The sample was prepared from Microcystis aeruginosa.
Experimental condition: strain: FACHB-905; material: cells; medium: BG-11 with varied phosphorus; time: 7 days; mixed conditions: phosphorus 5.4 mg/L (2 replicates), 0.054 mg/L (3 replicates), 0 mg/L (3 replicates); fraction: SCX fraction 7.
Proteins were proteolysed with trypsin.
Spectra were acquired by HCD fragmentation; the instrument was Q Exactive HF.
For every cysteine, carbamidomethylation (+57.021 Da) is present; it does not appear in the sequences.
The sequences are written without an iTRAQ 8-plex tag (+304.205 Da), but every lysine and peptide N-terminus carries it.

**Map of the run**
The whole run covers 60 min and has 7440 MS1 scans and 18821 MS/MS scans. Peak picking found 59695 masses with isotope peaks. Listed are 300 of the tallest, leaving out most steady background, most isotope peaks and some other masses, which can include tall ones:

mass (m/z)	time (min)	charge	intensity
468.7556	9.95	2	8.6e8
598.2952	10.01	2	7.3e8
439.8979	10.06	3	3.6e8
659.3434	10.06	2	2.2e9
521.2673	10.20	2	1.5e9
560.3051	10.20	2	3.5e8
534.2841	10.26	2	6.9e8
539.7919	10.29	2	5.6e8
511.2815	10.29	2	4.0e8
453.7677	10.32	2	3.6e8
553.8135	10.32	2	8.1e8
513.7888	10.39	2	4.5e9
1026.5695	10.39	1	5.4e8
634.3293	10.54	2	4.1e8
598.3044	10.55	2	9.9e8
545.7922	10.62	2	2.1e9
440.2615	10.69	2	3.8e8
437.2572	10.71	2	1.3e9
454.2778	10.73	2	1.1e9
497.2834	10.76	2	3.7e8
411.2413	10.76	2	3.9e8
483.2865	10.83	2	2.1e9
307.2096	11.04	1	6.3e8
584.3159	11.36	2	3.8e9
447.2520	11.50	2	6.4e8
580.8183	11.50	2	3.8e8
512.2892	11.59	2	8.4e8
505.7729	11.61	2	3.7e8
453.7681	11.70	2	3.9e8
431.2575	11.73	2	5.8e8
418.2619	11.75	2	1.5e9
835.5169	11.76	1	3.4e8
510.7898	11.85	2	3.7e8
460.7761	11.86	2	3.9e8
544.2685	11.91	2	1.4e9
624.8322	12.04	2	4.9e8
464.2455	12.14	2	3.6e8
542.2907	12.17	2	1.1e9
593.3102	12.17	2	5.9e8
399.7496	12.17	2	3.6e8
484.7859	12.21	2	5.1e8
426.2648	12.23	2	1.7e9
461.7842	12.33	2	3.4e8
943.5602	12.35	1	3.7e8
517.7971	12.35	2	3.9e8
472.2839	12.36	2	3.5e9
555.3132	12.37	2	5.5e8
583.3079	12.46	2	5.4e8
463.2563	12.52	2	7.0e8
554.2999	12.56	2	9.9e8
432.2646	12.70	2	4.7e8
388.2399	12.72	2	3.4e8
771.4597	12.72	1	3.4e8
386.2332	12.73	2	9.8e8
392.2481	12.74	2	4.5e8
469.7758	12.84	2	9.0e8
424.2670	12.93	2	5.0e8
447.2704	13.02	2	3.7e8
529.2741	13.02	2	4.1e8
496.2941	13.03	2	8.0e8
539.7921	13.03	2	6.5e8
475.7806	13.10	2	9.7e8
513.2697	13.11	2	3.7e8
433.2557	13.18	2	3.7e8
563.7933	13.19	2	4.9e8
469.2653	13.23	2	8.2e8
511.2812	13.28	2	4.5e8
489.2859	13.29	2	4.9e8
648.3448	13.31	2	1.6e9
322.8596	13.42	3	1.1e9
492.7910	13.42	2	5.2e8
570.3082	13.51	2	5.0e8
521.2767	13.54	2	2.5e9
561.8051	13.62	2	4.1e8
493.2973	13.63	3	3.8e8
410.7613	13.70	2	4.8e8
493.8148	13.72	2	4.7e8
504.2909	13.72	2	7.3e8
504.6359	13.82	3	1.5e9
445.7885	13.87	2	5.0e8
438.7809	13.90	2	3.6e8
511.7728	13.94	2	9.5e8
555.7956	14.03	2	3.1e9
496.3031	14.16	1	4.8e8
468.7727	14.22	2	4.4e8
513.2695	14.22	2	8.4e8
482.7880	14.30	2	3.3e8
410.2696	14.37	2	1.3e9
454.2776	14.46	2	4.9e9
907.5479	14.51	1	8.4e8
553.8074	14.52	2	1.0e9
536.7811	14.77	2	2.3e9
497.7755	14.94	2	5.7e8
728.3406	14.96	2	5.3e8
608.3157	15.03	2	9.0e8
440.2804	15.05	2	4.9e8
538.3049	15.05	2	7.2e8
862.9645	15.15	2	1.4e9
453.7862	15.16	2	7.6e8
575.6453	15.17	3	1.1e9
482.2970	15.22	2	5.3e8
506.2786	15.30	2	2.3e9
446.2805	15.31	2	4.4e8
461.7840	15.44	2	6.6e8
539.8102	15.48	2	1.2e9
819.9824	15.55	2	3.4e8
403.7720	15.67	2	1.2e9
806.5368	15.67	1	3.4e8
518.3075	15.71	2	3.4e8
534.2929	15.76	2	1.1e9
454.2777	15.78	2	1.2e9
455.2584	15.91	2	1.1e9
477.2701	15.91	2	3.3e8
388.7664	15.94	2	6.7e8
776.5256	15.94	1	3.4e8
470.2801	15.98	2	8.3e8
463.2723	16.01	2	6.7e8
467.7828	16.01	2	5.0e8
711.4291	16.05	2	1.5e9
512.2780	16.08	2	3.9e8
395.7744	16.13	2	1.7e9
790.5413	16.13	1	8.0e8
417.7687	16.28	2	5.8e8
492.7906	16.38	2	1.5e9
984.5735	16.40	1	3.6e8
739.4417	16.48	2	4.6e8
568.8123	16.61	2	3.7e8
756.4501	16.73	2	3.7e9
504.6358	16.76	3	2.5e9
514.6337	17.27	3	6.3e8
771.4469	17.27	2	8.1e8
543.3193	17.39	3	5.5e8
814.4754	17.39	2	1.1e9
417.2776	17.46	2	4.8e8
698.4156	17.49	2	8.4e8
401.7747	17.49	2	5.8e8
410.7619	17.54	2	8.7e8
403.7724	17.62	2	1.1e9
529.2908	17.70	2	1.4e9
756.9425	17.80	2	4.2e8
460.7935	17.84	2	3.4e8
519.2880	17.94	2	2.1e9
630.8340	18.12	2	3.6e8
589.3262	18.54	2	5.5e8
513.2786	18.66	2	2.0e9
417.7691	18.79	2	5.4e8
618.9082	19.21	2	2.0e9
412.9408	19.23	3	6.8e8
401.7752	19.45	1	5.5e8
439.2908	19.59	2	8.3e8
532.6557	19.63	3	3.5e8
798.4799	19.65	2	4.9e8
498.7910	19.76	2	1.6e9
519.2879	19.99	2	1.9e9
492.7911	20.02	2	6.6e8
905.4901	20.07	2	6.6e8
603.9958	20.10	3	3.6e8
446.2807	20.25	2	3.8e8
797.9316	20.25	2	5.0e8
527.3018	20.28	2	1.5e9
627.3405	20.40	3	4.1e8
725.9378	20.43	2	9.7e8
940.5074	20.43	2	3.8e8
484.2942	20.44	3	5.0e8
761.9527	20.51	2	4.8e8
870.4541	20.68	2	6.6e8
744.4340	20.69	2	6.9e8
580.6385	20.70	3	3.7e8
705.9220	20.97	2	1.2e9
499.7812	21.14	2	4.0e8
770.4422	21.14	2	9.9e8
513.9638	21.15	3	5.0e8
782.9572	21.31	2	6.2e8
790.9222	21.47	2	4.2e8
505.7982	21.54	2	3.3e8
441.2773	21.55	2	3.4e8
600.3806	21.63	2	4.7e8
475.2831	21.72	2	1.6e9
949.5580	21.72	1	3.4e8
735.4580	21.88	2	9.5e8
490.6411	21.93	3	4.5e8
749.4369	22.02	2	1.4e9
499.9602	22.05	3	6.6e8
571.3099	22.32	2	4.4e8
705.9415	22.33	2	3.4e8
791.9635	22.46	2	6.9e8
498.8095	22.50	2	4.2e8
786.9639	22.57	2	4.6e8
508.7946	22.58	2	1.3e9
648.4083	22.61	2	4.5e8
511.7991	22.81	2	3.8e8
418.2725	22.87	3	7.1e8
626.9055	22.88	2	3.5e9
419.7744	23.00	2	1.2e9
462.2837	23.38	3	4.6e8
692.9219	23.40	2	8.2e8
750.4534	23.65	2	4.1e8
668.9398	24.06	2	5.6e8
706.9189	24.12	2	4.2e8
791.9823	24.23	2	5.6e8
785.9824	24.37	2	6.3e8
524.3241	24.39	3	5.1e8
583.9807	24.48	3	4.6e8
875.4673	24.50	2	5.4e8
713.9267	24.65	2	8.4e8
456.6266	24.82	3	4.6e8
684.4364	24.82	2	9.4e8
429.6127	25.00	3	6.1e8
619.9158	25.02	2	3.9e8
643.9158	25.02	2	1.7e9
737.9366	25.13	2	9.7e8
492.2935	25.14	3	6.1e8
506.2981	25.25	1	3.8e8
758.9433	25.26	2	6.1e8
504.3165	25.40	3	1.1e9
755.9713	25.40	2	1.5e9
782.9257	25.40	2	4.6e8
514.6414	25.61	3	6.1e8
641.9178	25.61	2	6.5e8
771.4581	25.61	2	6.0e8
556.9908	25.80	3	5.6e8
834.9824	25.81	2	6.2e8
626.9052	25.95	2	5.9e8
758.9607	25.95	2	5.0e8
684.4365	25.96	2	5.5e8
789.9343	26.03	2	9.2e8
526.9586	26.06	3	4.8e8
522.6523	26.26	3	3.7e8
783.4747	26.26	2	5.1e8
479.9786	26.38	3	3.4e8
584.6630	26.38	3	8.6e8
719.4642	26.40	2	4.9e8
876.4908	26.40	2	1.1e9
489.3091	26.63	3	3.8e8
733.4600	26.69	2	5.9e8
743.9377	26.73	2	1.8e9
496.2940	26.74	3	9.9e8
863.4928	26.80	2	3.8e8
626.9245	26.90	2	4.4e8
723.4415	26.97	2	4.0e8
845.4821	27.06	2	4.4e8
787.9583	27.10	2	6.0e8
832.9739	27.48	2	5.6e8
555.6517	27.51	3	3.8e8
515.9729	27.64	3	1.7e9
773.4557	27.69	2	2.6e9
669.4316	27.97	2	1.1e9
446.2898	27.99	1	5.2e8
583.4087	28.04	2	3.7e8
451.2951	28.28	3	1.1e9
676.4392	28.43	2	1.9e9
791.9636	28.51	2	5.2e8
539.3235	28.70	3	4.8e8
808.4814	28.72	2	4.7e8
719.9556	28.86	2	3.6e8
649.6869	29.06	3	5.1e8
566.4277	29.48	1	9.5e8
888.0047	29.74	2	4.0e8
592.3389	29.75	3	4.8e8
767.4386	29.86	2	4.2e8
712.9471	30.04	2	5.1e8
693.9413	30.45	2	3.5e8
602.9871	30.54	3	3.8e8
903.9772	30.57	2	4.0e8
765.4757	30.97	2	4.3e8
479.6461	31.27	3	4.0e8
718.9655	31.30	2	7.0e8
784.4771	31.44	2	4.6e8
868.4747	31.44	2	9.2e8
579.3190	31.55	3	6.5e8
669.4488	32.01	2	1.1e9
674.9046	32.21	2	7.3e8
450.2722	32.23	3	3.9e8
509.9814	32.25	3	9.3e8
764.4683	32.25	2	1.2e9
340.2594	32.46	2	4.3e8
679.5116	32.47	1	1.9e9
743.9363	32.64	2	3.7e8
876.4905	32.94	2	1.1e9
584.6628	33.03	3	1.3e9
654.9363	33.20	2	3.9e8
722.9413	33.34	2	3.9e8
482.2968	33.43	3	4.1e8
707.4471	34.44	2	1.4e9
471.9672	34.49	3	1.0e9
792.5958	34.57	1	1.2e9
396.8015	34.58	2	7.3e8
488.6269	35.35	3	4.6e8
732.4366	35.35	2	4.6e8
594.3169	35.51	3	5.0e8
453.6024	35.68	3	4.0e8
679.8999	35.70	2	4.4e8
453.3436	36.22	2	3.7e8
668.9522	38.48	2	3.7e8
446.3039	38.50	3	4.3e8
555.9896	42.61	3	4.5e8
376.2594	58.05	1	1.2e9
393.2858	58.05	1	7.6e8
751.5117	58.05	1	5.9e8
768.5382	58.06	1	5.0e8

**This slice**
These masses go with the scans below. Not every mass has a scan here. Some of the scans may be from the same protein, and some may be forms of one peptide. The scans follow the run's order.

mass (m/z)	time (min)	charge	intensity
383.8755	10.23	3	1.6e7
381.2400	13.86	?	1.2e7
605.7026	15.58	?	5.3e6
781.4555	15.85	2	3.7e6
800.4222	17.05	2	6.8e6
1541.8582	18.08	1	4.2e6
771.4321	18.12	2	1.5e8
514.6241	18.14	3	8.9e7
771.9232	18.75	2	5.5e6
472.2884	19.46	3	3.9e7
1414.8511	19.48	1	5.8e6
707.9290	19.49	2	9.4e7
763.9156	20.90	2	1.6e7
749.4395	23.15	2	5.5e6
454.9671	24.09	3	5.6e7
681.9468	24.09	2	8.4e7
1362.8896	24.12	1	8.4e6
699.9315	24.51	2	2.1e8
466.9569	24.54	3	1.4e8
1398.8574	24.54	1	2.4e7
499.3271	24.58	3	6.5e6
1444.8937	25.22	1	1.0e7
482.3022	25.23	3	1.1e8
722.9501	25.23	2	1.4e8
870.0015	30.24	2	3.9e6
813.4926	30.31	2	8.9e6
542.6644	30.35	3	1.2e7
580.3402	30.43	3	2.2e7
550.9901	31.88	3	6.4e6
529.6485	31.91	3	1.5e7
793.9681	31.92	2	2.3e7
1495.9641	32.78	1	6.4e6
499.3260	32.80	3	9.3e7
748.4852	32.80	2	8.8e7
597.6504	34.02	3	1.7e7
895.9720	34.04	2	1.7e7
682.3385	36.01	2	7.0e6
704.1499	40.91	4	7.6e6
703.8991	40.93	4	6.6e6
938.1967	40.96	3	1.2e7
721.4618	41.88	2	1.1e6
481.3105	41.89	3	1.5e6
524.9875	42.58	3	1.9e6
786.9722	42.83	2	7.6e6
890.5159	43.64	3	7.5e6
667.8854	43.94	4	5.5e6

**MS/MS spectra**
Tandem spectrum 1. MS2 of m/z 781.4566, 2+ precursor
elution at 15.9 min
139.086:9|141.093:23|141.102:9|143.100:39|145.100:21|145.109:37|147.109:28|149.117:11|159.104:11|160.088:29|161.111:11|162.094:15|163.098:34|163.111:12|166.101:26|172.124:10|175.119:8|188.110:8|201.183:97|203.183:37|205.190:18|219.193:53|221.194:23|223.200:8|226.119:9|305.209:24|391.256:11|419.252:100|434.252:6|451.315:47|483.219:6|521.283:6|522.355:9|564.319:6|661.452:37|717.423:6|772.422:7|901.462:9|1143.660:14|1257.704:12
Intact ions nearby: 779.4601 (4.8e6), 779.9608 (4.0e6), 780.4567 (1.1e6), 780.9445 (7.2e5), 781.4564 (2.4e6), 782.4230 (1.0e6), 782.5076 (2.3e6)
Hits: {"NPQQEPLK": "95%"}
From: MOSC domain-containing protein (MAE_24160, B0JH86)
Fragment assignments: 305.21 cleaved tag; 391.26 a1; 419.25 b1; 451.32 y1; 483.22 internal PQQE; 661.45 y3; 772.42 b4; 901.46 b5; 1143.66 y7

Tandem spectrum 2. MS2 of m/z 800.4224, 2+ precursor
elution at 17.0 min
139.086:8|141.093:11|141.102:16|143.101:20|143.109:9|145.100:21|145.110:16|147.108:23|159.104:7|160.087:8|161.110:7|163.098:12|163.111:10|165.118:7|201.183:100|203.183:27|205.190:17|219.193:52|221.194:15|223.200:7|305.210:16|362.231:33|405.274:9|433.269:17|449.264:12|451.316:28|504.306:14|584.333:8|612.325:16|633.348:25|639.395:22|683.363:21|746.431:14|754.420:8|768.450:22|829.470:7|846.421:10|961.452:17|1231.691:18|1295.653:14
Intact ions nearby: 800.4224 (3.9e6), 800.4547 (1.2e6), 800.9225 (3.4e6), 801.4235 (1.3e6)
Hits: {"GSYAYN(deam)STK": "99%"}
From: Elongation factor G (fus, B0JSE1)
Fragment assignments: 305.21 cleaved tag; 362.23 b1; 449.26 b2; 451.32 y1; 584.33 a3; 612.33 b3; 639.40 y3; 683.36 b4; 754.42 y4; 846.42 b5; 961.45 b6

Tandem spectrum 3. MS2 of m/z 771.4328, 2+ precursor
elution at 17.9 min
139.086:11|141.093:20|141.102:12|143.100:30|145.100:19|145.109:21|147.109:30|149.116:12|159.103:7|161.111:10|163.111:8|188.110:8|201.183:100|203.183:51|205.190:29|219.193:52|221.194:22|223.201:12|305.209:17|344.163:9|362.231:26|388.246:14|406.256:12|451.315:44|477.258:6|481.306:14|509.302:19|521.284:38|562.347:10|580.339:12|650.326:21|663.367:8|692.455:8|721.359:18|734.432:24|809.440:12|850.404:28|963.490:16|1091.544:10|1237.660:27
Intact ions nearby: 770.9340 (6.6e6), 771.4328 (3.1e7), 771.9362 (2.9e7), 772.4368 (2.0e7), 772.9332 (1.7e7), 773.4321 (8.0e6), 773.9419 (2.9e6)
Hits: {"TDEAELQK": "99%"}
From: Membrane protein of uknown function UCP014873 (MAE_59180, B0JJ32)
Fragment assignments: 305.21 cleaved tag; 406.26 b1; 451.32 y1; 521.28 b2; 562.35 y2-NH3; 650.33 b3; 692.46 y3; 721.36 b4; 850.40 b5; 963.49 b6; 1091.54 b7

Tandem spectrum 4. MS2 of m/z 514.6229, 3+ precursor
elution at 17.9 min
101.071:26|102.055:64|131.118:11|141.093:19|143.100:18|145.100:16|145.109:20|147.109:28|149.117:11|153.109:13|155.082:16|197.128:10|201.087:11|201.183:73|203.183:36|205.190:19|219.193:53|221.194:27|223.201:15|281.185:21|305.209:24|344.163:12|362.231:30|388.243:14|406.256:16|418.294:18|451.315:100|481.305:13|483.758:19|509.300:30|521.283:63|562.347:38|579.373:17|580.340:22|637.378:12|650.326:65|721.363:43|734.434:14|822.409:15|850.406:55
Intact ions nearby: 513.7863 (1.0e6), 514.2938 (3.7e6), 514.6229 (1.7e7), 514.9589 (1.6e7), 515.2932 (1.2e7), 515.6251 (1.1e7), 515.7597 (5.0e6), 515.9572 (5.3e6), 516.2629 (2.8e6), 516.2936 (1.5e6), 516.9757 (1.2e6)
Same neutral mass as scan 3, at another charge and at about the same time. The peaks in common include that scan's b1, b2, b3, b4, b5 and y1.
Hits: {"TDEAELQK": "99%"}
From: Membrane protein of uknown function UCP014873 (MAE_59180, B0JJ32)
Fragment assignments: 101.07 immonium Q; 102.06 immonium E; 305.21 cleaved tag; 406.26 b1; 451.32 y1; 521.28 b2; 562.35 y2-NH3; 579.37 y2; 650.33 b3; 721.36 b4; 822.41 a5; 850.41 b5

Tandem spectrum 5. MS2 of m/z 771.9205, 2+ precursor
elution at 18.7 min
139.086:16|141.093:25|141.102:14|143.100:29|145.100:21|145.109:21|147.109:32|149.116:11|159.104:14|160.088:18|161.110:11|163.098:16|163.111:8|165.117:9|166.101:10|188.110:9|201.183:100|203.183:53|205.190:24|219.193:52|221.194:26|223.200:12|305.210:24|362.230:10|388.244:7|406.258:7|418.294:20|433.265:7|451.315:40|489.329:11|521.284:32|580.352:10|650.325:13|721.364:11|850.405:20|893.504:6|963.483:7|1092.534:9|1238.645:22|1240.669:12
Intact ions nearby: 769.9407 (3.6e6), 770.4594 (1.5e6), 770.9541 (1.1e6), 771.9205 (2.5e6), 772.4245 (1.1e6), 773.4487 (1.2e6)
Compared with scan 3, the neutral mass is about 0.98 Da heavier. The peaks in common include that scan's b1, b2, b3, b4, b5, b6 and y1. Moved by the same mass: scan 3's b7 to 1092.53.
Hits: {"TDEAELQ(deam)K": "99%"}
From: Membrane protein of uknown function UCP014873 (MAE_59180, B0JJ32)
Fragment assignments: 305.21 cleaved tag; 406.26 b1; 451.32 y1; 521.28 b2; 580.35 y2; 650.33 b3; 721.36 b4; 850.41 b5; 963.48 b6; 1092.53 b7

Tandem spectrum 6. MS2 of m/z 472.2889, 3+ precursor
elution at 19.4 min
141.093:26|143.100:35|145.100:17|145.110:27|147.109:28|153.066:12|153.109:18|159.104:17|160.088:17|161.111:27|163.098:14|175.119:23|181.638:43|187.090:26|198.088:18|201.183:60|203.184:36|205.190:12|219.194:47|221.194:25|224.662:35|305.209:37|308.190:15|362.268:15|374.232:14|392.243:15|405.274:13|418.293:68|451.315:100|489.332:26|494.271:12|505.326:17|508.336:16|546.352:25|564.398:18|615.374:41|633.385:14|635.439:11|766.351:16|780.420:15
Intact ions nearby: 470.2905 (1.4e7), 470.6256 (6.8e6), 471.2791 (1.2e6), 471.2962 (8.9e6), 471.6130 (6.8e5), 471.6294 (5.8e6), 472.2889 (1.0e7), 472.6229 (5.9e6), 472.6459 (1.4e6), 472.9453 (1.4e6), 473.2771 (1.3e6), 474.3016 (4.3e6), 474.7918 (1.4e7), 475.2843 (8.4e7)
Hits: {"IAGSM(ox)AIK": "99%"}
From: Elongation factor G (fus, B0JSE1)
Fragment assignments: 305.21 cleaved tag; 418.29 b1; 451.32 y1; 489.33 b2; 546.35 b3; 564.40 y2; 615.37 b4-H2O; 633.39 b4; 635.44 y3; 780.42 b5

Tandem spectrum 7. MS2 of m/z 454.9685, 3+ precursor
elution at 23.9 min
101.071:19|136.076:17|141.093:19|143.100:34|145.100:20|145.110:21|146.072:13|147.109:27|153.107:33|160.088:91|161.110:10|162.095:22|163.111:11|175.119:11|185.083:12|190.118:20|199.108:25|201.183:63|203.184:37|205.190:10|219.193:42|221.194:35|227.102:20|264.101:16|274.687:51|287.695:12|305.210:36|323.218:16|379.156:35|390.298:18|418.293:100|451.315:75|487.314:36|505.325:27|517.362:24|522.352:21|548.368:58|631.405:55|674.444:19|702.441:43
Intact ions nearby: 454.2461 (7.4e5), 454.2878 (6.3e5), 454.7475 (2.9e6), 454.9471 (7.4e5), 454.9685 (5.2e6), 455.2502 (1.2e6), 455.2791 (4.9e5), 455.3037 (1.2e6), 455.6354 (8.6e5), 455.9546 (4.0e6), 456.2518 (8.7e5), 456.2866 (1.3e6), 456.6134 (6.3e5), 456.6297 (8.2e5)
Hits: {"IVGGAIPK": "99%"}
From: Elongation factor G (fus, B0JSE1)
Fragment assignments: 274.69 y2++; 305.21 cleaved tag; 390.30 a1; 418.29 b1; 451.32 y1; 517.36 b2; 548.37 y2; 631.41 b4; 674.44 a5; 702.44 b5

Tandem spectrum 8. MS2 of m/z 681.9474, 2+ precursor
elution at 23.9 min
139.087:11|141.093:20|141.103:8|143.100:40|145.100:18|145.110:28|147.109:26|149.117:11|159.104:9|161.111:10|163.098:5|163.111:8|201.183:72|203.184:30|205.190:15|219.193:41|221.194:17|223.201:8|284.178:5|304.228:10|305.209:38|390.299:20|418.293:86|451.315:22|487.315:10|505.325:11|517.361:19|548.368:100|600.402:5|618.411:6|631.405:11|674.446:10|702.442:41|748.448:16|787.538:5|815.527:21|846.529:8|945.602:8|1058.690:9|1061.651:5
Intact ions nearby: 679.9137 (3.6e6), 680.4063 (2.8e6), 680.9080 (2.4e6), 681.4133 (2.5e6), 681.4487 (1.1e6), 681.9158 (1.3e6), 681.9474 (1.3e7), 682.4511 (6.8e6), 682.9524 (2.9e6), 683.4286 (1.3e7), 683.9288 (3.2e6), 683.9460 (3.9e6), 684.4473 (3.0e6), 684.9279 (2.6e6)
Same neutral mass as scan 7, at another charge and at about the same time. Recurring here: that scan's b1, b2, b4, b5, y1 and y2.
Hits: {"IVGGAIPK": "99%"}
From: Elongation factor G (fus, B0JSE1)
Fragment assignments: 305.21 cleaved tag; 390.30 a1; 418.29 b1; 451.32 y1; 517.36 b2; 548.37 y2; 631.41 b4; 674.45 a5; 702.44 b5; 815.53 b6; 846.53 y6; 945.60 y7

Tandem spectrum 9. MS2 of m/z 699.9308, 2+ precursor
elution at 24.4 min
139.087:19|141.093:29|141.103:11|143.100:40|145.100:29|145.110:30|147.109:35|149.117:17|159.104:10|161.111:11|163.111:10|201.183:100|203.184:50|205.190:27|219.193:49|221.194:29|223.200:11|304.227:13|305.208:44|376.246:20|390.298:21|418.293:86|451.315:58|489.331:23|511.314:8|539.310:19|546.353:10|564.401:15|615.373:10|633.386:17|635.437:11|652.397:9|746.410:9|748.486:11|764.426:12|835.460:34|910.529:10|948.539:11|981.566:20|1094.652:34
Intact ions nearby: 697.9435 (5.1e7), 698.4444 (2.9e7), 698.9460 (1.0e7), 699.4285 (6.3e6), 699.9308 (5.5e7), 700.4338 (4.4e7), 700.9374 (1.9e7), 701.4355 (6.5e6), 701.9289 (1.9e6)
Compared with scan 6, the neutral mass is about 16.00 Da lighter. The peaks in common include scan 6's b1, b2, b3, b4, y1, y2 and y3. Moved by the same mass: that scan's b5 to 764.43.
Hits: {"IAGSMAIK": "99%"}
From: Elongation factor G (fus, B0JSE1)
Fragment assignments: 305.21 cleaved tag; 390.30 a1; 418.29 b1; 451.32 y1; 489.33 b2; 546.35 b3; 564.40 y2; 615.37 b4-H2O; 633.39 b4; 635.44 y3; 746.41 b5-H2O; 764.43 b5; 835.46 b6; 910.53 y6; 948.54 b7; 981.57 y7

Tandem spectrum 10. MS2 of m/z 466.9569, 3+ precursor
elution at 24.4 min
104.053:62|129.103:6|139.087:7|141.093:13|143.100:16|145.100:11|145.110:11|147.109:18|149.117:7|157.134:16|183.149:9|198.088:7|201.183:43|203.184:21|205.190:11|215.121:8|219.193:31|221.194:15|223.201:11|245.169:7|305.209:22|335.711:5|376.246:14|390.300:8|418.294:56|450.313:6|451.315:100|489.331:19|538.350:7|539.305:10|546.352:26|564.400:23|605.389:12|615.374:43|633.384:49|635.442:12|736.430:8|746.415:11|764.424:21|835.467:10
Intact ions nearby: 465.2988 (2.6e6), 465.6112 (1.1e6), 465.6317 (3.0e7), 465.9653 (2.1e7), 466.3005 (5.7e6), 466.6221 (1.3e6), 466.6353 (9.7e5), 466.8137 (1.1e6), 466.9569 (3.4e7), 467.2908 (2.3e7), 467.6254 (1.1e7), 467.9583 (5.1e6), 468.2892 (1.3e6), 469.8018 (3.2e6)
Same neutral mass as scan 9, at another charge and at about the same time. Shared peaks include scan 9's b2, b3, b4, b5, b6, y1, y2 and y3.
Hits: {"IAGSMAIK": "99%"}
From: Elongation factor G (fus, B0JSE1)
Fragment assignments: 104.05 immonium M; 305.21 cleaved tag; 390.30 a1; 418.29 b1; 451.32 y1; 489.33 b2; 546.35 b3; 564.40 y2; 605.39 a4; 615.37 b4-H2O; 633.38 b4; 635.44 y3; 736.43 a5; 746.42 b5-H2O; 764.42 b5; 835.47 b6

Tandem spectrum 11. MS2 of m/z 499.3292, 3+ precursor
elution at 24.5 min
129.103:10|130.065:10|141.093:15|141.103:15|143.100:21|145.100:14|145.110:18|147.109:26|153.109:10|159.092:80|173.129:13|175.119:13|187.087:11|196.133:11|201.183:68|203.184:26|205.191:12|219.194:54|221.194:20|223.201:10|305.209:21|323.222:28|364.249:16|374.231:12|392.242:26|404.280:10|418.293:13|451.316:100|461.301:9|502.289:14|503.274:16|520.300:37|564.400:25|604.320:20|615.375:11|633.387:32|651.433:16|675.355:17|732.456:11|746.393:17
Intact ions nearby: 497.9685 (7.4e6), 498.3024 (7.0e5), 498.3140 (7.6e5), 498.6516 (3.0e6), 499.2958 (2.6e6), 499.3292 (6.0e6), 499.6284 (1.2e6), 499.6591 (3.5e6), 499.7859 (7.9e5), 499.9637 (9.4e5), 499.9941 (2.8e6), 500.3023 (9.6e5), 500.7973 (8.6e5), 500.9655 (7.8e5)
Hits: {"SQLVLSLK": "90%"}
From: Small ribosomal subunit protein uS8 (rpsH, B0JHZ0)
Fragment assignments: 305.21 cleaved tag; 364.25 a1; 392.24 b1; 451.32 y1; 502.29 b2-H2O; 503.27 b2-NH3; 520.30 b2; 564.40 y2; 615.38 b3-H2O; 633.39 b3; 651.43 y3; 732.46 b4

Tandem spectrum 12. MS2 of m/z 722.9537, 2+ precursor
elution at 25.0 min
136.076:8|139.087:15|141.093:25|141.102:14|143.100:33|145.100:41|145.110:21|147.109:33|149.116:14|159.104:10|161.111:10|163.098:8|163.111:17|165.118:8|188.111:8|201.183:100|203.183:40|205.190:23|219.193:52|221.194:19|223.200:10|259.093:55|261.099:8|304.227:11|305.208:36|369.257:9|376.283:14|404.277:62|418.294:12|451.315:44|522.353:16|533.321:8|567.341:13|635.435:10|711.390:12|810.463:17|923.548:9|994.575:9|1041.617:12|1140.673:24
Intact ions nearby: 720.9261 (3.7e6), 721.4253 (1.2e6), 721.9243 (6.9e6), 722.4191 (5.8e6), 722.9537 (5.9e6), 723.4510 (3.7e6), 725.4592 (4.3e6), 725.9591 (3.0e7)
Hits: {"VYSGVLAK": "99%"}
From: Elongation factor G (fus, B0JSE1)
Fragment assignments: 136.08 immonium Y; 305.21 cleaved tag; 376.28 a1; 404.28 b1; 451.32 y1; 522.35 y2; 567.34 b2; 635.44 y3; 711.39 b4; 810.46 b5; 923.55 b6; 994.58 b7; 1041.62 y7

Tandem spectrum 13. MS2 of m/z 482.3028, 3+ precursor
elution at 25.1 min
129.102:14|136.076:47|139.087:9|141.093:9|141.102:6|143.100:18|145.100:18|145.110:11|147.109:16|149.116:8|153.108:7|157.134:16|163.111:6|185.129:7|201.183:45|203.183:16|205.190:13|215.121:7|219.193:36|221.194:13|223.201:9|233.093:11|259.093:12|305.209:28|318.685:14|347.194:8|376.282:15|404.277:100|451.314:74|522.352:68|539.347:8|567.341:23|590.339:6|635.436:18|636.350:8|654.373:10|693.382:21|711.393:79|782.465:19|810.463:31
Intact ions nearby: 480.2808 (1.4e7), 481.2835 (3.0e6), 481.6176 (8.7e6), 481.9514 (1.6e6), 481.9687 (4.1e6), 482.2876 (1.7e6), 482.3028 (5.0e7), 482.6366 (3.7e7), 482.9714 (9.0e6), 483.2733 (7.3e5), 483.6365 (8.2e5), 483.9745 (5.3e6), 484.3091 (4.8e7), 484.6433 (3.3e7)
The same neutral mass as scan 12, in a different charge state and at about the same time. The peaks in common include scan 12's b1, b2, b4, b5, y1, y2 and y3.
Hits: {"VYSGVLAK": "99%"}
From: Elongation factor G (fus, B0JSE1)
Fragment assignments: 136.08 immonium Y; 157.13 internal LA-CO; 185.13 internal LA; 305.21 cleaved tag; 376.28 a1; 404.28 b1; 451.31 y1; 522.35 y2; 539.35 a2; 567.34 b2; 635.44 y3; 654.37 b3; 693.38 b4-H2O; 711.39 b4; 782.47 a5; 810.46 b5

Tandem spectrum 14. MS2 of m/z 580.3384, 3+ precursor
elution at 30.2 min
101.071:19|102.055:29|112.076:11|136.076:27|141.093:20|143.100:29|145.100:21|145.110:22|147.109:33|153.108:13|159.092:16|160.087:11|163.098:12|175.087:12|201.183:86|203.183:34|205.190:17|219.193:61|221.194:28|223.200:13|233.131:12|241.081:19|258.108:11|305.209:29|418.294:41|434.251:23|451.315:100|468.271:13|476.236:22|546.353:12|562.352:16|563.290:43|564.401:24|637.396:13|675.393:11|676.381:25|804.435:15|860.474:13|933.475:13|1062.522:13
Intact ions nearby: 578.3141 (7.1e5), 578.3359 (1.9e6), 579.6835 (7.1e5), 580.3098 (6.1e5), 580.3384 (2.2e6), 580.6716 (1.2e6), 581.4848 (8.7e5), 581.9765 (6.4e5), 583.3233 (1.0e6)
Hits: {"EELQEELLK": "99%"}
From: Bicarbonate transport system ATP-binding protein (MAE_20020, B0JXJ7)
Fragment assignments: 101.07 immonium Q; 102.06 immonium E; 305.21 cleaved tag; 434.25 b1; 451.32 y1; 563.29 b2; 564.40 y2; 676.38 b3; 804.44 b4; 933.48 b5; 1062.52 b6

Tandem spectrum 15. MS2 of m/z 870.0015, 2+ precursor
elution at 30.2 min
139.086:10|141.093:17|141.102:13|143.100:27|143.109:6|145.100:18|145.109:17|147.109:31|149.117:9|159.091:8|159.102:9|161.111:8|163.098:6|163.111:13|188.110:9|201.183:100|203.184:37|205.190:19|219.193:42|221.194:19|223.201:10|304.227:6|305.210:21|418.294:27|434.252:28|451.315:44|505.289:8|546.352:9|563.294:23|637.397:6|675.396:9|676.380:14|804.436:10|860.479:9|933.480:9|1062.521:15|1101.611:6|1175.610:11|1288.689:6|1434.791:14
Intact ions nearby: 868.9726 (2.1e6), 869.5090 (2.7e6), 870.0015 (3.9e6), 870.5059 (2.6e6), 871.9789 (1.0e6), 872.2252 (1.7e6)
Same neutral mass as scan 14, in a different charge state and at about the same time. The peaks in common include that scan's b1, b2, b3, b4, b5, b6 and y1.
Hits: {"EELQEELLK": "99%"}
From: Bicarbonate transport system ATP-binding protein (MAE_20020, B0JXJ7)
Fragment assignments: 305.21 cleaved tag; 434.25 b1; 451.32 y1; 563.29 b2; 676.38 b3; 804.44 b4; 933.48 b5; 1062.52 b6; 1175.61 b7; 1288.69 b8

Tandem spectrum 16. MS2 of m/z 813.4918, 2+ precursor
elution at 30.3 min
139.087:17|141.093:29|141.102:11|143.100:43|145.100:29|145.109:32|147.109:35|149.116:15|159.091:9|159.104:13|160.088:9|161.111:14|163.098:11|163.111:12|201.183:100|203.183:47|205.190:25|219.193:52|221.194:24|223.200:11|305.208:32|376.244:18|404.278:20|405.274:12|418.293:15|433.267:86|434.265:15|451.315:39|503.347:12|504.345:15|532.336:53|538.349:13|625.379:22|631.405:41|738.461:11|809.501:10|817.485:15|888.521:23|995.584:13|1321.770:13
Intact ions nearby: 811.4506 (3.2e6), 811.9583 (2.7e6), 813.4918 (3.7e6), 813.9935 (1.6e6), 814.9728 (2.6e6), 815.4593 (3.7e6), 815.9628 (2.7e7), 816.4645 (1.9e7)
Hits: {"QVVWAISSK": "99%"}
From: Putative oxidoreductase (MAE_11790, B0JSV7)
Fragment assignments: 159.09 immonium W; 405.27 a1; 433.27 b1; 451.32 y1; 504.35 a2; 532.34 b2; 538.35 y2; 625.38 y3; 631.41 b3; 738.46 y4; 809.50 y5; 817.49 b4; 888.52 b5; 995.58 y6

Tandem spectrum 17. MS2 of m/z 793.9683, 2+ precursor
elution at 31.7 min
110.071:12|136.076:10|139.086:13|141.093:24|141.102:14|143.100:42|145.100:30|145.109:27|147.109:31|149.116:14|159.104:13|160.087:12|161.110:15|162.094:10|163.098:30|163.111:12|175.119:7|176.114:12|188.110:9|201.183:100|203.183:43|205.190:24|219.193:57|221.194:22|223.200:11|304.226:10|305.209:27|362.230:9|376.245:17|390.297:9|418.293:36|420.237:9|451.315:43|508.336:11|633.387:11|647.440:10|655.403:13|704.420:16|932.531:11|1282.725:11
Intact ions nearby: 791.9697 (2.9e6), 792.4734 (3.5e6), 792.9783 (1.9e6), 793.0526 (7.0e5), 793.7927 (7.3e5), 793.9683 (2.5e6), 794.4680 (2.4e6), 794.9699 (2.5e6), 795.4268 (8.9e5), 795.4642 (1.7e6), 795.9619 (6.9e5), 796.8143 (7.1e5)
Hits: {"LSQAIDFGK": "99%"}
From: Putative oxidoreductase (MAE_11790, B0JSV7)
Fragment assignments: 305.21 cleaved tag; 390.30 a1; 418.29 b1; 451.32 y1; 508.34 y2; 633.39 b3; 655.40 y3; 704.42 b4; 932.53 b6

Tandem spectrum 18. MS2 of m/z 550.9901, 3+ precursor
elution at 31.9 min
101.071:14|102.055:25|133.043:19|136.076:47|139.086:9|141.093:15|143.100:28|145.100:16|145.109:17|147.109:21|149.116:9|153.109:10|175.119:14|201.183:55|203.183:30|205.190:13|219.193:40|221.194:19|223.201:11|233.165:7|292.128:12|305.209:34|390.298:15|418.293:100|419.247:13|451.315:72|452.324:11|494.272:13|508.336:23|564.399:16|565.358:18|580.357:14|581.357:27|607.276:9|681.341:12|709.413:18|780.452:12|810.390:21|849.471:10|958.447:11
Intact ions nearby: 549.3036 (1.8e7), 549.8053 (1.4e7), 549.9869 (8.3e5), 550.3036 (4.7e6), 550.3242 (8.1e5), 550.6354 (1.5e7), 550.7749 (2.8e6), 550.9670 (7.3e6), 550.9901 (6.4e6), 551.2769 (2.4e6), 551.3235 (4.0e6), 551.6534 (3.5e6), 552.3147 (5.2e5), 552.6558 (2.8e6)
Hits: {"IYQACFLK": "90%"}
From: Glycosidase-like protein (MAE_08410, B0JQK4)
Fragment assignments: 101.07 immonium Q; 133.04 immonium C(cam); 136.08 immonium Y; 305.21 cleaved tag; 390.30 a1; 418.29 b1; 451.32 y1; 564.40 y2; 581.36 b2; 709.41 b3; 780.45 b4

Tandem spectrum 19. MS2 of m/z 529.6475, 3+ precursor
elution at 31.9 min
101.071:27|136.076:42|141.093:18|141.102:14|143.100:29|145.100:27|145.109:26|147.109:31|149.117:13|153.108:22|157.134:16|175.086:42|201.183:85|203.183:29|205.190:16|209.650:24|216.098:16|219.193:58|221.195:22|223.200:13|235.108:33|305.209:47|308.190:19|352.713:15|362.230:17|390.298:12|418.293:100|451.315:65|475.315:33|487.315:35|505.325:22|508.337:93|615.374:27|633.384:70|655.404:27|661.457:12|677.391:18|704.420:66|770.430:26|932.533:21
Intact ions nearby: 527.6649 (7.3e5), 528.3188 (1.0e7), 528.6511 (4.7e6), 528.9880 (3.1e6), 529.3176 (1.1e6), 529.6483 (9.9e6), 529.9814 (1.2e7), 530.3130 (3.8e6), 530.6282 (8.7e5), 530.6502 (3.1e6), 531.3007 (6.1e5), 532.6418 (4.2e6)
The same neutral mass as scan 17, at another charge and at about the same time. The peaks in common include scan 17's b1, b3, b4, b6, y1, y2 and y3.
Hits: {"LSQAIDFGK": "99%"}
From: Putative oxidoreductase (MAE_11790, B0JSV7)
Fragment assignments: 101.07 immonium Q; 216.10 internal SQ; 305.21 cleaved tag; 390.30 a1; 418.29 b1; 451.32 y1; 487.32 b2-H2O; 505.33 b2; 508.34 y2; 615.37 b3-H2O; 633.38 b3; 655.40 y3; 704.42 b4; 770.43 y4; 932.53 b6

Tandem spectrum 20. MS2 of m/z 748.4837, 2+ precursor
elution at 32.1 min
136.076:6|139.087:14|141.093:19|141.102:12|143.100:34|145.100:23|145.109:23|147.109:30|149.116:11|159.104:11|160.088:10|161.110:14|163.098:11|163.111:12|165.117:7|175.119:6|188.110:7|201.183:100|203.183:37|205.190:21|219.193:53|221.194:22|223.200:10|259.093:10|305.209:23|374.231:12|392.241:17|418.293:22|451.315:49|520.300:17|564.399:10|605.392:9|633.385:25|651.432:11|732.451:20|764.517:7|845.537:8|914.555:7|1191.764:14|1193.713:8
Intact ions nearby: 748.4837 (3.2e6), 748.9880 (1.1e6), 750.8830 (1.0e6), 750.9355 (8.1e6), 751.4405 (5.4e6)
Same neutral mass as scan 11, in a different charge state, but 8 min later. Recurring here: that scan's b1, b2, b3, b4, y1, y2 and y3.
Hits: {"SQLVLSLK": "99%"}
From: Small ribosomal subunit protein uS8 (rpsH, B0JHZ0)
Fragment assignments: 305.21 cleaved tag; 392.24 b1; 451.32 y1; 520.30 b2; 564.40 y2; 605.39 a3; 633.39 b3; 651.43 y3; 732.45 b4; 764.52 y4; 845.54 b5; 914.56 b6-H2O

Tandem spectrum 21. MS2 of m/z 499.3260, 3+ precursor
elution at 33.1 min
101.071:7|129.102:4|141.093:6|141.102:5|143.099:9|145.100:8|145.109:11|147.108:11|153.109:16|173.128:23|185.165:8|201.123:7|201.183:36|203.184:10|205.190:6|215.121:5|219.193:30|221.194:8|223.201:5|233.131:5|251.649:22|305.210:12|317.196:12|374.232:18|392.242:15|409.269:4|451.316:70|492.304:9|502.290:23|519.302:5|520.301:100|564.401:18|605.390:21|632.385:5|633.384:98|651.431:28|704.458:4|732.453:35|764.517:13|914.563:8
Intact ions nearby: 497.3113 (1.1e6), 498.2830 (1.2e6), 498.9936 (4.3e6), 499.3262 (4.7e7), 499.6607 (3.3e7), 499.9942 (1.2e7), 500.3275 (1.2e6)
Same neutral mass as scan 20, in a different charge state. The peaks in common include scan 20's b1, b2, b3, b4, y1, y2, y3 and y4.
Hits: {"SQLVLSLK": "99%"}
From: Small ribosomal subunit protein uS8 (rpsH, B0JHZ0)
Fragment assignments: 101.07 immonium Q; 173.13 internal LS-CO; 201.12 internal LS; 305.21 cleaved tag; 392.24 b1; 451.32 y1; 492.30 a2; 502.29 b2-H2O; 520.30 b2; 564.40 y2; 605.39 a3; 633.38 b3; 651.43 y3; 704.46 a4; 732.45 b4; 764.52 y4; 914.56 b6-H2O

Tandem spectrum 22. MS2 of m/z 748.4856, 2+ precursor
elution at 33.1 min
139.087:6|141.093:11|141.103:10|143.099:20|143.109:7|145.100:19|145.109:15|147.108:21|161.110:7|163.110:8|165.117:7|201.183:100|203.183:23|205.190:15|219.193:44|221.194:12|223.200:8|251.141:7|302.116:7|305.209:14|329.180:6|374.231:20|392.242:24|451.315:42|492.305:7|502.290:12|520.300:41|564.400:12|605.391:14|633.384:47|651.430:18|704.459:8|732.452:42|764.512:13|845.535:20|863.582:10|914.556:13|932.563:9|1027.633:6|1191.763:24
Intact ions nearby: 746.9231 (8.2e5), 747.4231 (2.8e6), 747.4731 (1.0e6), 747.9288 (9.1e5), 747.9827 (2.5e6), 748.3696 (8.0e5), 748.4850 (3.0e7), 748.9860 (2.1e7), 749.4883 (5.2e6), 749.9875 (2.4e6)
The same neutral mass as scan 21, in a different charge state and at about the same time. Shared peaks include that scan's b1, b2, b3, b4, y1, y2, y3 and y4.
Hits: {"SQLVLSLK": "99%"}
From: Small ribosomal subunit protein uS8 (rpsH, B0JHZ0)
Fragment assignments: 305.21 cleaved tag; 392.24 b1; 451.32 y1; 492.31 a2; 502.29 b2-H2O; 520.30 b2; 564.40 y2; 605.39 a3; 633.38 b3; 651.43 y3; 704.46 a4; 732.45 b4; 764.51 y4; 845.54 b5; 863.58 y5; 914.56 b6-H2O; 932.56 b6; 1027.63 b7-H2O

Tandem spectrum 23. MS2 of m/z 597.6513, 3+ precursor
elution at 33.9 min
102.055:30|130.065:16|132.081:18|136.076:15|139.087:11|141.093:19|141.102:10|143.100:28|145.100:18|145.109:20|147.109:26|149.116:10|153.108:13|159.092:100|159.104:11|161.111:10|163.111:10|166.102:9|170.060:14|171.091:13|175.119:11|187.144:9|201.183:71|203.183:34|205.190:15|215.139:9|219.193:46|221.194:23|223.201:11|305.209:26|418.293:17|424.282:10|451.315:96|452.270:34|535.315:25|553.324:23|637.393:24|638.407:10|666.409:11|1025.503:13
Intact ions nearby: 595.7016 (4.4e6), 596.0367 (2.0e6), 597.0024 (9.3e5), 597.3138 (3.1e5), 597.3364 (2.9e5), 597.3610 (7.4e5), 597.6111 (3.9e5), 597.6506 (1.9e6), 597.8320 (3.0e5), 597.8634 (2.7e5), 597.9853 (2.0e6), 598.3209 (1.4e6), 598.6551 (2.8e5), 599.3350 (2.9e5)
Hits: {"FTLEDDEWK": "99%"}
From: Cobalamin synthesis protein cobW homolog (MAE_31460, B0JLE4)
Fragment assignments: 102.06 immonium E; 159.09 immonium W; 305.21 cleaved tag; 424.28 a1; 451.32 y1; 535.32 b2-H2O; 553.32 b2; 637.39 y2; 666.41 b3; 1025.50 b6

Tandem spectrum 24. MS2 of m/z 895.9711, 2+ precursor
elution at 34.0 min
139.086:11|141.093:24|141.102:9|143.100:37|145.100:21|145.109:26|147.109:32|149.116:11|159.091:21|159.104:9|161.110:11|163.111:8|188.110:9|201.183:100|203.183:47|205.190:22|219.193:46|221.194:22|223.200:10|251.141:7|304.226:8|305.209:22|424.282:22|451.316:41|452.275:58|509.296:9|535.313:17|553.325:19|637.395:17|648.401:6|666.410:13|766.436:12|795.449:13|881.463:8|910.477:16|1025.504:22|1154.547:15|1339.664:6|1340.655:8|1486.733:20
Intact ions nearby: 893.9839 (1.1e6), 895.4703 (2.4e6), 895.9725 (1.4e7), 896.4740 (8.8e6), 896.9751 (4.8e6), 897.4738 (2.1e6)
Same neutral mass as scan 23, at another charge and at about the same time. Shared peaks include that scan's b2, b3, b6, y1 and y2.
Hits: {"FTLEDDEWK": "99%"}
From: Cobalamin synthesis protein cobW homolog (MAE_31460, B0JLE4)
Fragment assignments: 159.09 immonium W; 305.21 cleaved tag; 424.28 a1; 451.32 y1; 452.28 b1; 535.31 b2-H2O; 553.33 b2; 637.40 y2; 648.40 b3-H2O; 666.41 b3; 766.44 y3; 795.45 b4; 881.46 y4; 910.48 b5; 1025.50 b6; 1154.55 b7; 1339.66 y8; 1340.66 y8 isotope

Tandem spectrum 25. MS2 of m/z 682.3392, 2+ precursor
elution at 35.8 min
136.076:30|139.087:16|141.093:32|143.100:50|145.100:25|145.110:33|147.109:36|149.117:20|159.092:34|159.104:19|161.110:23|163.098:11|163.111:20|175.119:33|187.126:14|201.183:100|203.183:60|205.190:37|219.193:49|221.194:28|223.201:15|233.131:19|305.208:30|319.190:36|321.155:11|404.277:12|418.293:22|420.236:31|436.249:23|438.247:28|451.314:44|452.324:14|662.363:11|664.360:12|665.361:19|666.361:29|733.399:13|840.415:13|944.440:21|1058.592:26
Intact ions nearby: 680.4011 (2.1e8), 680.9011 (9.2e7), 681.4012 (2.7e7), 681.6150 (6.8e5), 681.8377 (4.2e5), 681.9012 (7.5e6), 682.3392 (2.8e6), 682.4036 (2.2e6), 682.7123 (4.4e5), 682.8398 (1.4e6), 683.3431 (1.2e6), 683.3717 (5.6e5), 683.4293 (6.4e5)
Hits: {"DYWAWYR": "35%"}
From: Tetratricopeptide repeat protein (MAE_28680, B0JJP8), if the peptide is right
Fragment assignments: 136.08 immonium Y; 159.09 immonium W; 175.12 y1; 321.16 y2-NH3; 420.24 b1; 840.42 b4; 944.44 y6

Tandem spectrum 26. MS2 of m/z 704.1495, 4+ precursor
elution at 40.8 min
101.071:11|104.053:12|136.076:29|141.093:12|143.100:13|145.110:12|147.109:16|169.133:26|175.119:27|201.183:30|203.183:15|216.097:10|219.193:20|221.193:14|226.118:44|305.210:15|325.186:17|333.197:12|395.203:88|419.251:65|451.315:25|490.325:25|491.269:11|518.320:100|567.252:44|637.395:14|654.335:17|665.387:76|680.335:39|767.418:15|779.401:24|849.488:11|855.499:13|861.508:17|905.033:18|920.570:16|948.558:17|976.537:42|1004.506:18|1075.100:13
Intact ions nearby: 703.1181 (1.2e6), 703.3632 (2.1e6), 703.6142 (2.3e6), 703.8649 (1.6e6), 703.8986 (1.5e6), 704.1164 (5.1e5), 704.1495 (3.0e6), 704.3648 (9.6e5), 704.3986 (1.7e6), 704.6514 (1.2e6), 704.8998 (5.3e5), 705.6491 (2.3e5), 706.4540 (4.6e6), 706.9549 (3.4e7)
Hits: {"NVFPVPSAGIRPGIVPQVLGDYGR selected as M+1": "90%"}
From: 2,3-diketo-5-methylthiopentyl-1-phosphate enolase (mtnW, B0JTU1)
Fragment assignments: 101.07 immonium Q; 136.08 immonium Y; 175.12 y1; 216.10 internal SAG; 226.12 internal PQ; 305.21 cleaved tag; 325.19 internal VPQ; 395.20 y3; 419.25 b1; 490.33 a2; 518.32 b2; 567.25 y5; 637.40 a3; 665.39 b3; 680.34 y6; 779.40 y7; 855.50 b14++; 861.51 b5; 905.03 b15++; 976.54 y19++; 1004.51 y9

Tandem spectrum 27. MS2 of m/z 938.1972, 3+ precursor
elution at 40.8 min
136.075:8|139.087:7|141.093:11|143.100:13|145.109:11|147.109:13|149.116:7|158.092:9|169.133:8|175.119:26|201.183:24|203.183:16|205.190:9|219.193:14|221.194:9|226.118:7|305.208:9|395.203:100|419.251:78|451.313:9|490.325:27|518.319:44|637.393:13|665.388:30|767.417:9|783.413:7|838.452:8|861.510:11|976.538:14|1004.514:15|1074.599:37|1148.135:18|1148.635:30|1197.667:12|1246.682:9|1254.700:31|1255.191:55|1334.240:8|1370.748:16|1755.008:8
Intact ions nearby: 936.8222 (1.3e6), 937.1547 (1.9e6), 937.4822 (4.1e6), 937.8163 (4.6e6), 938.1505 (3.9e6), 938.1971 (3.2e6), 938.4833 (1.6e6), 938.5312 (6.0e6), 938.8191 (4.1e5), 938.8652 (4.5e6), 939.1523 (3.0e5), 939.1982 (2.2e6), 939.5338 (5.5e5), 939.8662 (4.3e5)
Hits: {"NVFPVPSAGIRPGIVPQVLGDYGR": "90%"}
From: 2,3-diketo-5-methylthiopentyl-1-phosphate enolase (mtnW, B0JTU1)
Fragment assignments: 136.08 immonium Y; 158.09 y1-NH3; 175.12 y1; 226.12 internal PQ; 395.20 y3; 419.25 b1; 490.33 a2; 518.32 b2; 637.39 a3; 665.39 b3; 861.51 b5; 976.54 y19++; 1004.51 y9; 1074.60 y21++; 1148.14 y22++; 1148.64 y22++ isotope; 1197.67 y23++; 1370.75 y13

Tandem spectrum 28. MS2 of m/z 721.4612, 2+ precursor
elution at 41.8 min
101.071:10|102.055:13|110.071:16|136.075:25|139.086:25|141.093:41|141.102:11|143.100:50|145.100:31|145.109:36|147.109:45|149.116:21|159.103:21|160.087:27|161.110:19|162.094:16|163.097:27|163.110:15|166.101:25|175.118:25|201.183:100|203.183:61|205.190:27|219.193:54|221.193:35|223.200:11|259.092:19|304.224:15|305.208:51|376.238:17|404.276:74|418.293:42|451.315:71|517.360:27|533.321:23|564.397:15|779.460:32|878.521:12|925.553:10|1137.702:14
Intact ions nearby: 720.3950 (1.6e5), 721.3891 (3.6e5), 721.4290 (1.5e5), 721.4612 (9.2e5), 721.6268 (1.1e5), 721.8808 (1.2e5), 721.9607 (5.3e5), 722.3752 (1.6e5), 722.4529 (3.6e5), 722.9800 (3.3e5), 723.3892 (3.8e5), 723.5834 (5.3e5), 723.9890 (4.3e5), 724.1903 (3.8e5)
Hits: {"VLFDVLK": "98%"}
From: Putative oxidoreductase (MAE_11790, B0JSV7)
Fragment assignments: 305.21 cleaved tag; 404.28 b1; 451.32 y1; 517.36 b2; 564.40 y2; 779.46 b4; 878.52 b5; 925.55 y5

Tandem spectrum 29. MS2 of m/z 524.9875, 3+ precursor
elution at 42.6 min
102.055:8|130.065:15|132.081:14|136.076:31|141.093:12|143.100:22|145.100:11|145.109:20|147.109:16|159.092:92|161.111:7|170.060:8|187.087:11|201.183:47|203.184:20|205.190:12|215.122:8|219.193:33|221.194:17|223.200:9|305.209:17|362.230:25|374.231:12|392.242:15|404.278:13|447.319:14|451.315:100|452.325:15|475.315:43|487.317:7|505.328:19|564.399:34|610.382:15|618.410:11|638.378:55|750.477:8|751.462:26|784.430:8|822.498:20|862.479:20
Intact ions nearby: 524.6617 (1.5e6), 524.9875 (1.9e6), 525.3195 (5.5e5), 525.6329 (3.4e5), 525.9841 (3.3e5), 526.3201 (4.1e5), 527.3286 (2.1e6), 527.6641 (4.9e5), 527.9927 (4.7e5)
Hits: {"SLLEDFLK": "99%"}
From: Threonine--tRNA ligase (thrS, B0JLE1)
Fragment assignments: 102.06 immonium E; 305.21 cleaved tag; 392.24 b1; 451.32 y1; 487.32 b2-H2O; 505.33 b2; 564.40 y2; 618.41 b3; 862.48 b5

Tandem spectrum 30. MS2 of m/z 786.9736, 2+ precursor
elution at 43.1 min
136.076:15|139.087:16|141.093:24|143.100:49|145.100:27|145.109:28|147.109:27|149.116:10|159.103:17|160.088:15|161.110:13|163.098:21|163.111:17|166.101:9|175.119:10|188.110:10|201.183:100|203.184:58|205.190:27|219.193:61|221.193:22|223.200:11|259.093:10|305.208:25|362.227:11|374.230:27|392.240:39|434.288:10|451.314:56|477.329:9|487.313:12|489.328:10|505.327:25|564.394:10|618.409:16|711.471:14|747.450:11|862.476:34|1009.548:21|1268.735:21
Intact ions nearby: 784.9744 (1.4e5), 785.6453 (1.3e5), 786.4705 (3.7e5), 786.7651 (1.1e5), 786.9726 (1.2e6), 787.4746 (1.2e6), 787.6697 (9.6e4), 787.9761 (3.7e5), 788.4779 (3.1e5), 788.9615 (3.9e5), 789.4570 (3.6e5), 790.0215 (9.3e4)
The same neutral mass as scan 29, in a different charge state and at about the same time. Shared peaks include scan 29's b1, b2, b3, b5, y1 and y2.
Hits: {"SLLEDFLK": "99%"}
From: Threonine--tRNA ligase (thrS, B0JLE1)
Fragment assignments: 305.21 cleaved tag; 392.24 b1; 434.29 y1-NH3; 451.31 y1; 477.33 a2; 487.31 b2-H2O; 505.33 b2; 564.39 y2; 618.41 b3; 711.47 y3; 747.45 b4; 862.48 b5; 1009.55 b6

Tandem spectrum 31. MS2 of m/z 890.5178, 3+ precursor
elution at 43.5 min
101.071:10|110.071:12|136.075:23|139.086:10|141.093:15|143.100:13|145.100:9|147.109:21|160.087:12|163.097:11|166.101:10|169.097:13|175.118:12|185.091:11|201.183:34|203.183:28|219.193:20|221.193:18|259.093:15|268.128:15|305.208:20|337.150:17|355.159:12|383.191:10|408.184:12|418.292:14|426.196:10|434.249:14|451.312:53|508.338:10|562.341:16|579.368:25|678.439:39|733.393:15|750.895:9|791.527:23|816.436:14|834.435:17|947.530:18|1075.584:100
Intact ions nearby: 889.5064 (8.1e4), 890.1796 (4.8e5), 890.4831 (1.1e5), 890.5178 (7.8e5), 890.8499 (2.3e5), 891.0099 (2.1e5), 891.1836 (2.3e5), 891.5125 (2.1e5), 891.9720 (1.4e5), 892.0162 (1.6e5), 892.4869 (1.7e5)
Hits: {"ELGETLQPSTSALFVLVQK selected as M+1": "99%"}
From: Membrane protein of uknown function UCP014873 (MAE_59180, B0JJ32)
Fragment assignments: 101.07 immonium Q; 185.09 internal PS; 305.21 cleaved tag; 434.25 b1; 451.31 y1; 562.34 y2-NH3; 579.37 y2; 678.44 y3; 733.39 b4; 791.53 y4; 816.44 b5-H2O; 834.44 b5; 947.53 b6; 1075.58 b7

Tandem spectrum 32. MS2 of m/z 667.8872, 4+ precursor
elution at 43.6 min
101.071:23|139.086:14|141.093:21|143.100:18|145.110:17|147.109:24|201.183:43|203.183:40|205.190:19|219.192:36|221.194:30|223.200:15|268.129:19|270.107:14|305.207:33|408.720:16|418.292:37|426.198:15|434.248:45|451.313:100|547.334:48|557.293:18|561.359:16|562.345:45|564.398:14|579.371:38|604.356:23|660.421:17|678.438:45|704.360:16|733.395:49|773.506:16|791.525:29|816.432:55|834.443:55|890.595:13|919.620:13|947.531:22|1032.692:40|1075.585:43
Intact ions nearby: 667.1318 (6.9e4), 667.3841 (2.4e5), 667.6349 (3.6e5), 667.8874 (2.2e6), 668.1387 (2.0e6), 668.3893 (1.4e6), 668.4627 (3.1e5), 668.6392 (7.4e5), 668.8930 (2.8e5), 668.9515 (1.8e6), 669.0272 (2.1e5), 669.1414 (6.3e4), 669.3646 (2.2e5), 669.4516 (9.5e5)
Hits: {"ELGETLQPSTSALFVLVQK": "99%"}
From: Membrane protein of uknown function UCP014873 (MAE_59180, B0JJ32)
Fragment assignments: 101.07 immonium Q; 305.21 cleaved tag; 434.25 b1; 451.31 y1; 547.33 b2; 561.36 y2-H2O; 562.35 y2-NH3; 579.37 y2; 604.36 b3; 678.44 y3; 733.40 b4; 773.51 y4-H2O; 791.53 y4; 816.43 b5-H2O; 834.44 b5; 890.60 y5; 947.53 b6; 1075.59 b7

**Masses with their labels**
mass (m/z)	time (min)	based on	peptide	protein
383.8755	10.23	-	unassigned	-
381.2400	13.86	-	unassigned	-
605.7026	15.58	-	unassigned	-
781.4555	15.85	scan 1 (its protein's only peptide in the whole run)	NPQQEPLK	MOSC domain-containing protein (B0JH86) (rests on one peptide)
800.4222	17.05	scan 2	GSYAYN(deam)STK	fus
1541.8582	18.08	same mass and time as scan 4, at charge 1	TDEAELQK	Membrane protein of uknown function UCP014873 (B0JJ32)
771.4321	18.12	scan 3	TDEAELQK	Membrane protein of uknown function UCP014873 (B0JJ32)
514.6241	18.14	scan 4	TDEAELQK	Membrane protein of uknown function UCP014873 (B0JJ32)
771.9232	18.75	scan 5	TDEAELQ(deam)K	Membrane protein of uknown function UCP014873 (B0JJ32)
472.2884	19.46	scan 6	IAGSM(ox)AIK	fus
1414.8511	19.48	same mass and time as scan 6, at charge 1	IAGSM(ox)AIK	fus
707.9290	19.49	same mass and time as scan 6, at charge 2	IAGSM(ox)AIK	fus
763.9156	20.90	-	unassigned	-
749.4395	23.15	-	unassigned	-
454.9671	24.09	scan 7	IVGGAIPK	fus
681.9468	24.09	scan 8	IVGGAIPK	fus
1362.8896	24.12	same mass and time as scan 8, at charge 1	IVGGAIPK	fus
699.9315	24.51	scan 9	IAGSMAIK	fus
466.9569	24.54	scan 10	IAGSMAIK	fus
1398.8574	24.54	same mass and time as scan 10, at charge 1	IAGSMAIK	fus
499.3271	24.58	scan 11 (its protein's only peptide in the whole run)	SQLVLSLK	rpsH (rests on one peptide)
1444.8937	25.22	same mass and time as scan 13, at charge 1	VYSGVLAK	fus
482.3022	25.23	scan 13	VYSGVLAK	fus
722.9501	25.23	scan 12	VYSGVLAK	fus
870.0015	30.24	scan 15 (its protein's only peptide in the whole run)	EELQEELLK	Bicarbonate transport system ATP-binding protein (B0JXJ7) (rests on one peptide)
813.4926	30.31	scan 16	QVVWAISSK	Putative oxidoreductase (B0JSV7)
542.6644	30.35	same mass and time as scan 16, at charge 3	QVVWAISSK	Putative oxidoreductase (B0JSV7)
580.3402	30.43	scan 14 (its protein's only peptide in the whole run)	EELQEELLK	Bicarbonate transport system ATP-binding protein (B0JXJ7) (rests on one peptide)
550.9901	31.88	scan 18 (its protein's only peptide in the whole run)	IYQACFLK	Glycosidase-like protein (B0JQK4) (rests on one peptide)
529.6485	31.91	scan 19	LSQAIDFGK	Putative oxidoreductase (B0JSV7)
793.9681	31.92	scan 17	LSQAIDFGK	Putative oxidoreductase (B0JSV7)
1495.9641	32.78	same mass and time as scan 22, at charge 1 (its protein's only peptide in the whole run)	SQLVLSLK	rpsH (rests on one peptide)
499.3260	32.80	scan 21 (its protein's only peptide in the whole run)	SQLVLSLK	rpsH (rests on one peptide)
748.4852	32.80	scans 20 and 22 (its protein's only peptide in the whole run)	SQLVLSLK	rpsH (rests on one peptide)
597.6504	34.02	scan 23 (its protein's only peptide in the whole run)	FTLEDDEWK	Cobalamin synthesis protein cobW homolog (B0JLE4) (rests on one peptide)
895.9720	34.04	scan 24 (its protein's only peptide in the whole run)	FTLEDDEWK	Cobalamin synthesis protein cobW homolog (B0JLE4) (rests on one peptide)
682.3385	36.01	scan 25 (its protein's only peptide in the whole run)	DYWAWYR (only a guess)	Tetratricopeptide repeat protein (B0JJP8), if the peptide is right (rests on one peptide)
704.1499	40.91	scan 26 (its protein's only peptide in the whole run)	NVFPVPSAGIRPGIVPQVLGDYGR selected as M+1	mtnW (rests on one peptide)
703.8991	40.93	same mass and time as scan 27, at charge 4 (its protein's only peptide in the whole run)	NVFPVPSAGIRPGIVPQVLGDYGR	mtnW (rests on one peptide)
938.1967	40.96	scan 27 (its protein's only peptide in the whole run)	NVFPVPSAGIRPGIVPQVLGDYGR	mtnW (rests on one peptide)
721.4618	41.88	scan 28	VLFDVLK	Putative oxidoreductase (B0JSV7)
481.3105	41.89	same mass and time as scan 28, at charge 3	VLFDVLK	Putative oxidoreductase (B0JSV7)
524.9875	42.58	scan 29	SLLEDFLK	thrS
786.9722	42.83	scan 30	SLLEDFLK	thrS
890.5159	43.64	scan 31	ELGETLQPSTSALFVLVQK selected as M+1	Membrane protein of uknown function UCP014873 (B0JJ32)
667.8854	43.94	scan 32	ELGETLQPSTSALFVLVQK	Membrane protein of uknown function UCP014873 (B0JJ32)

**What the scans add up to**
- Scans 2, 6, 7, 8, 9, 10, 12 and 13: 4 peptides of Elongation factor G (fus, B0JSE1). These scans cover residues 318-334, 516-523 and 571-578 of its 682 residues.
- Scans 3, 4, 5, 31 and 32: 2 peptides of Membrane protein of uknown function UCP014873 (MAE_59180, B0JJ32). These scans cover residues 106-124 and 149-156 of its 168 residues.
- Scans 16, 17, 19 and 28: 3 peptides of Putative oxidoreductase (MAE_11790, B0JSV7). These scans cover residues 100-115 and 406-414 of its 501 residues.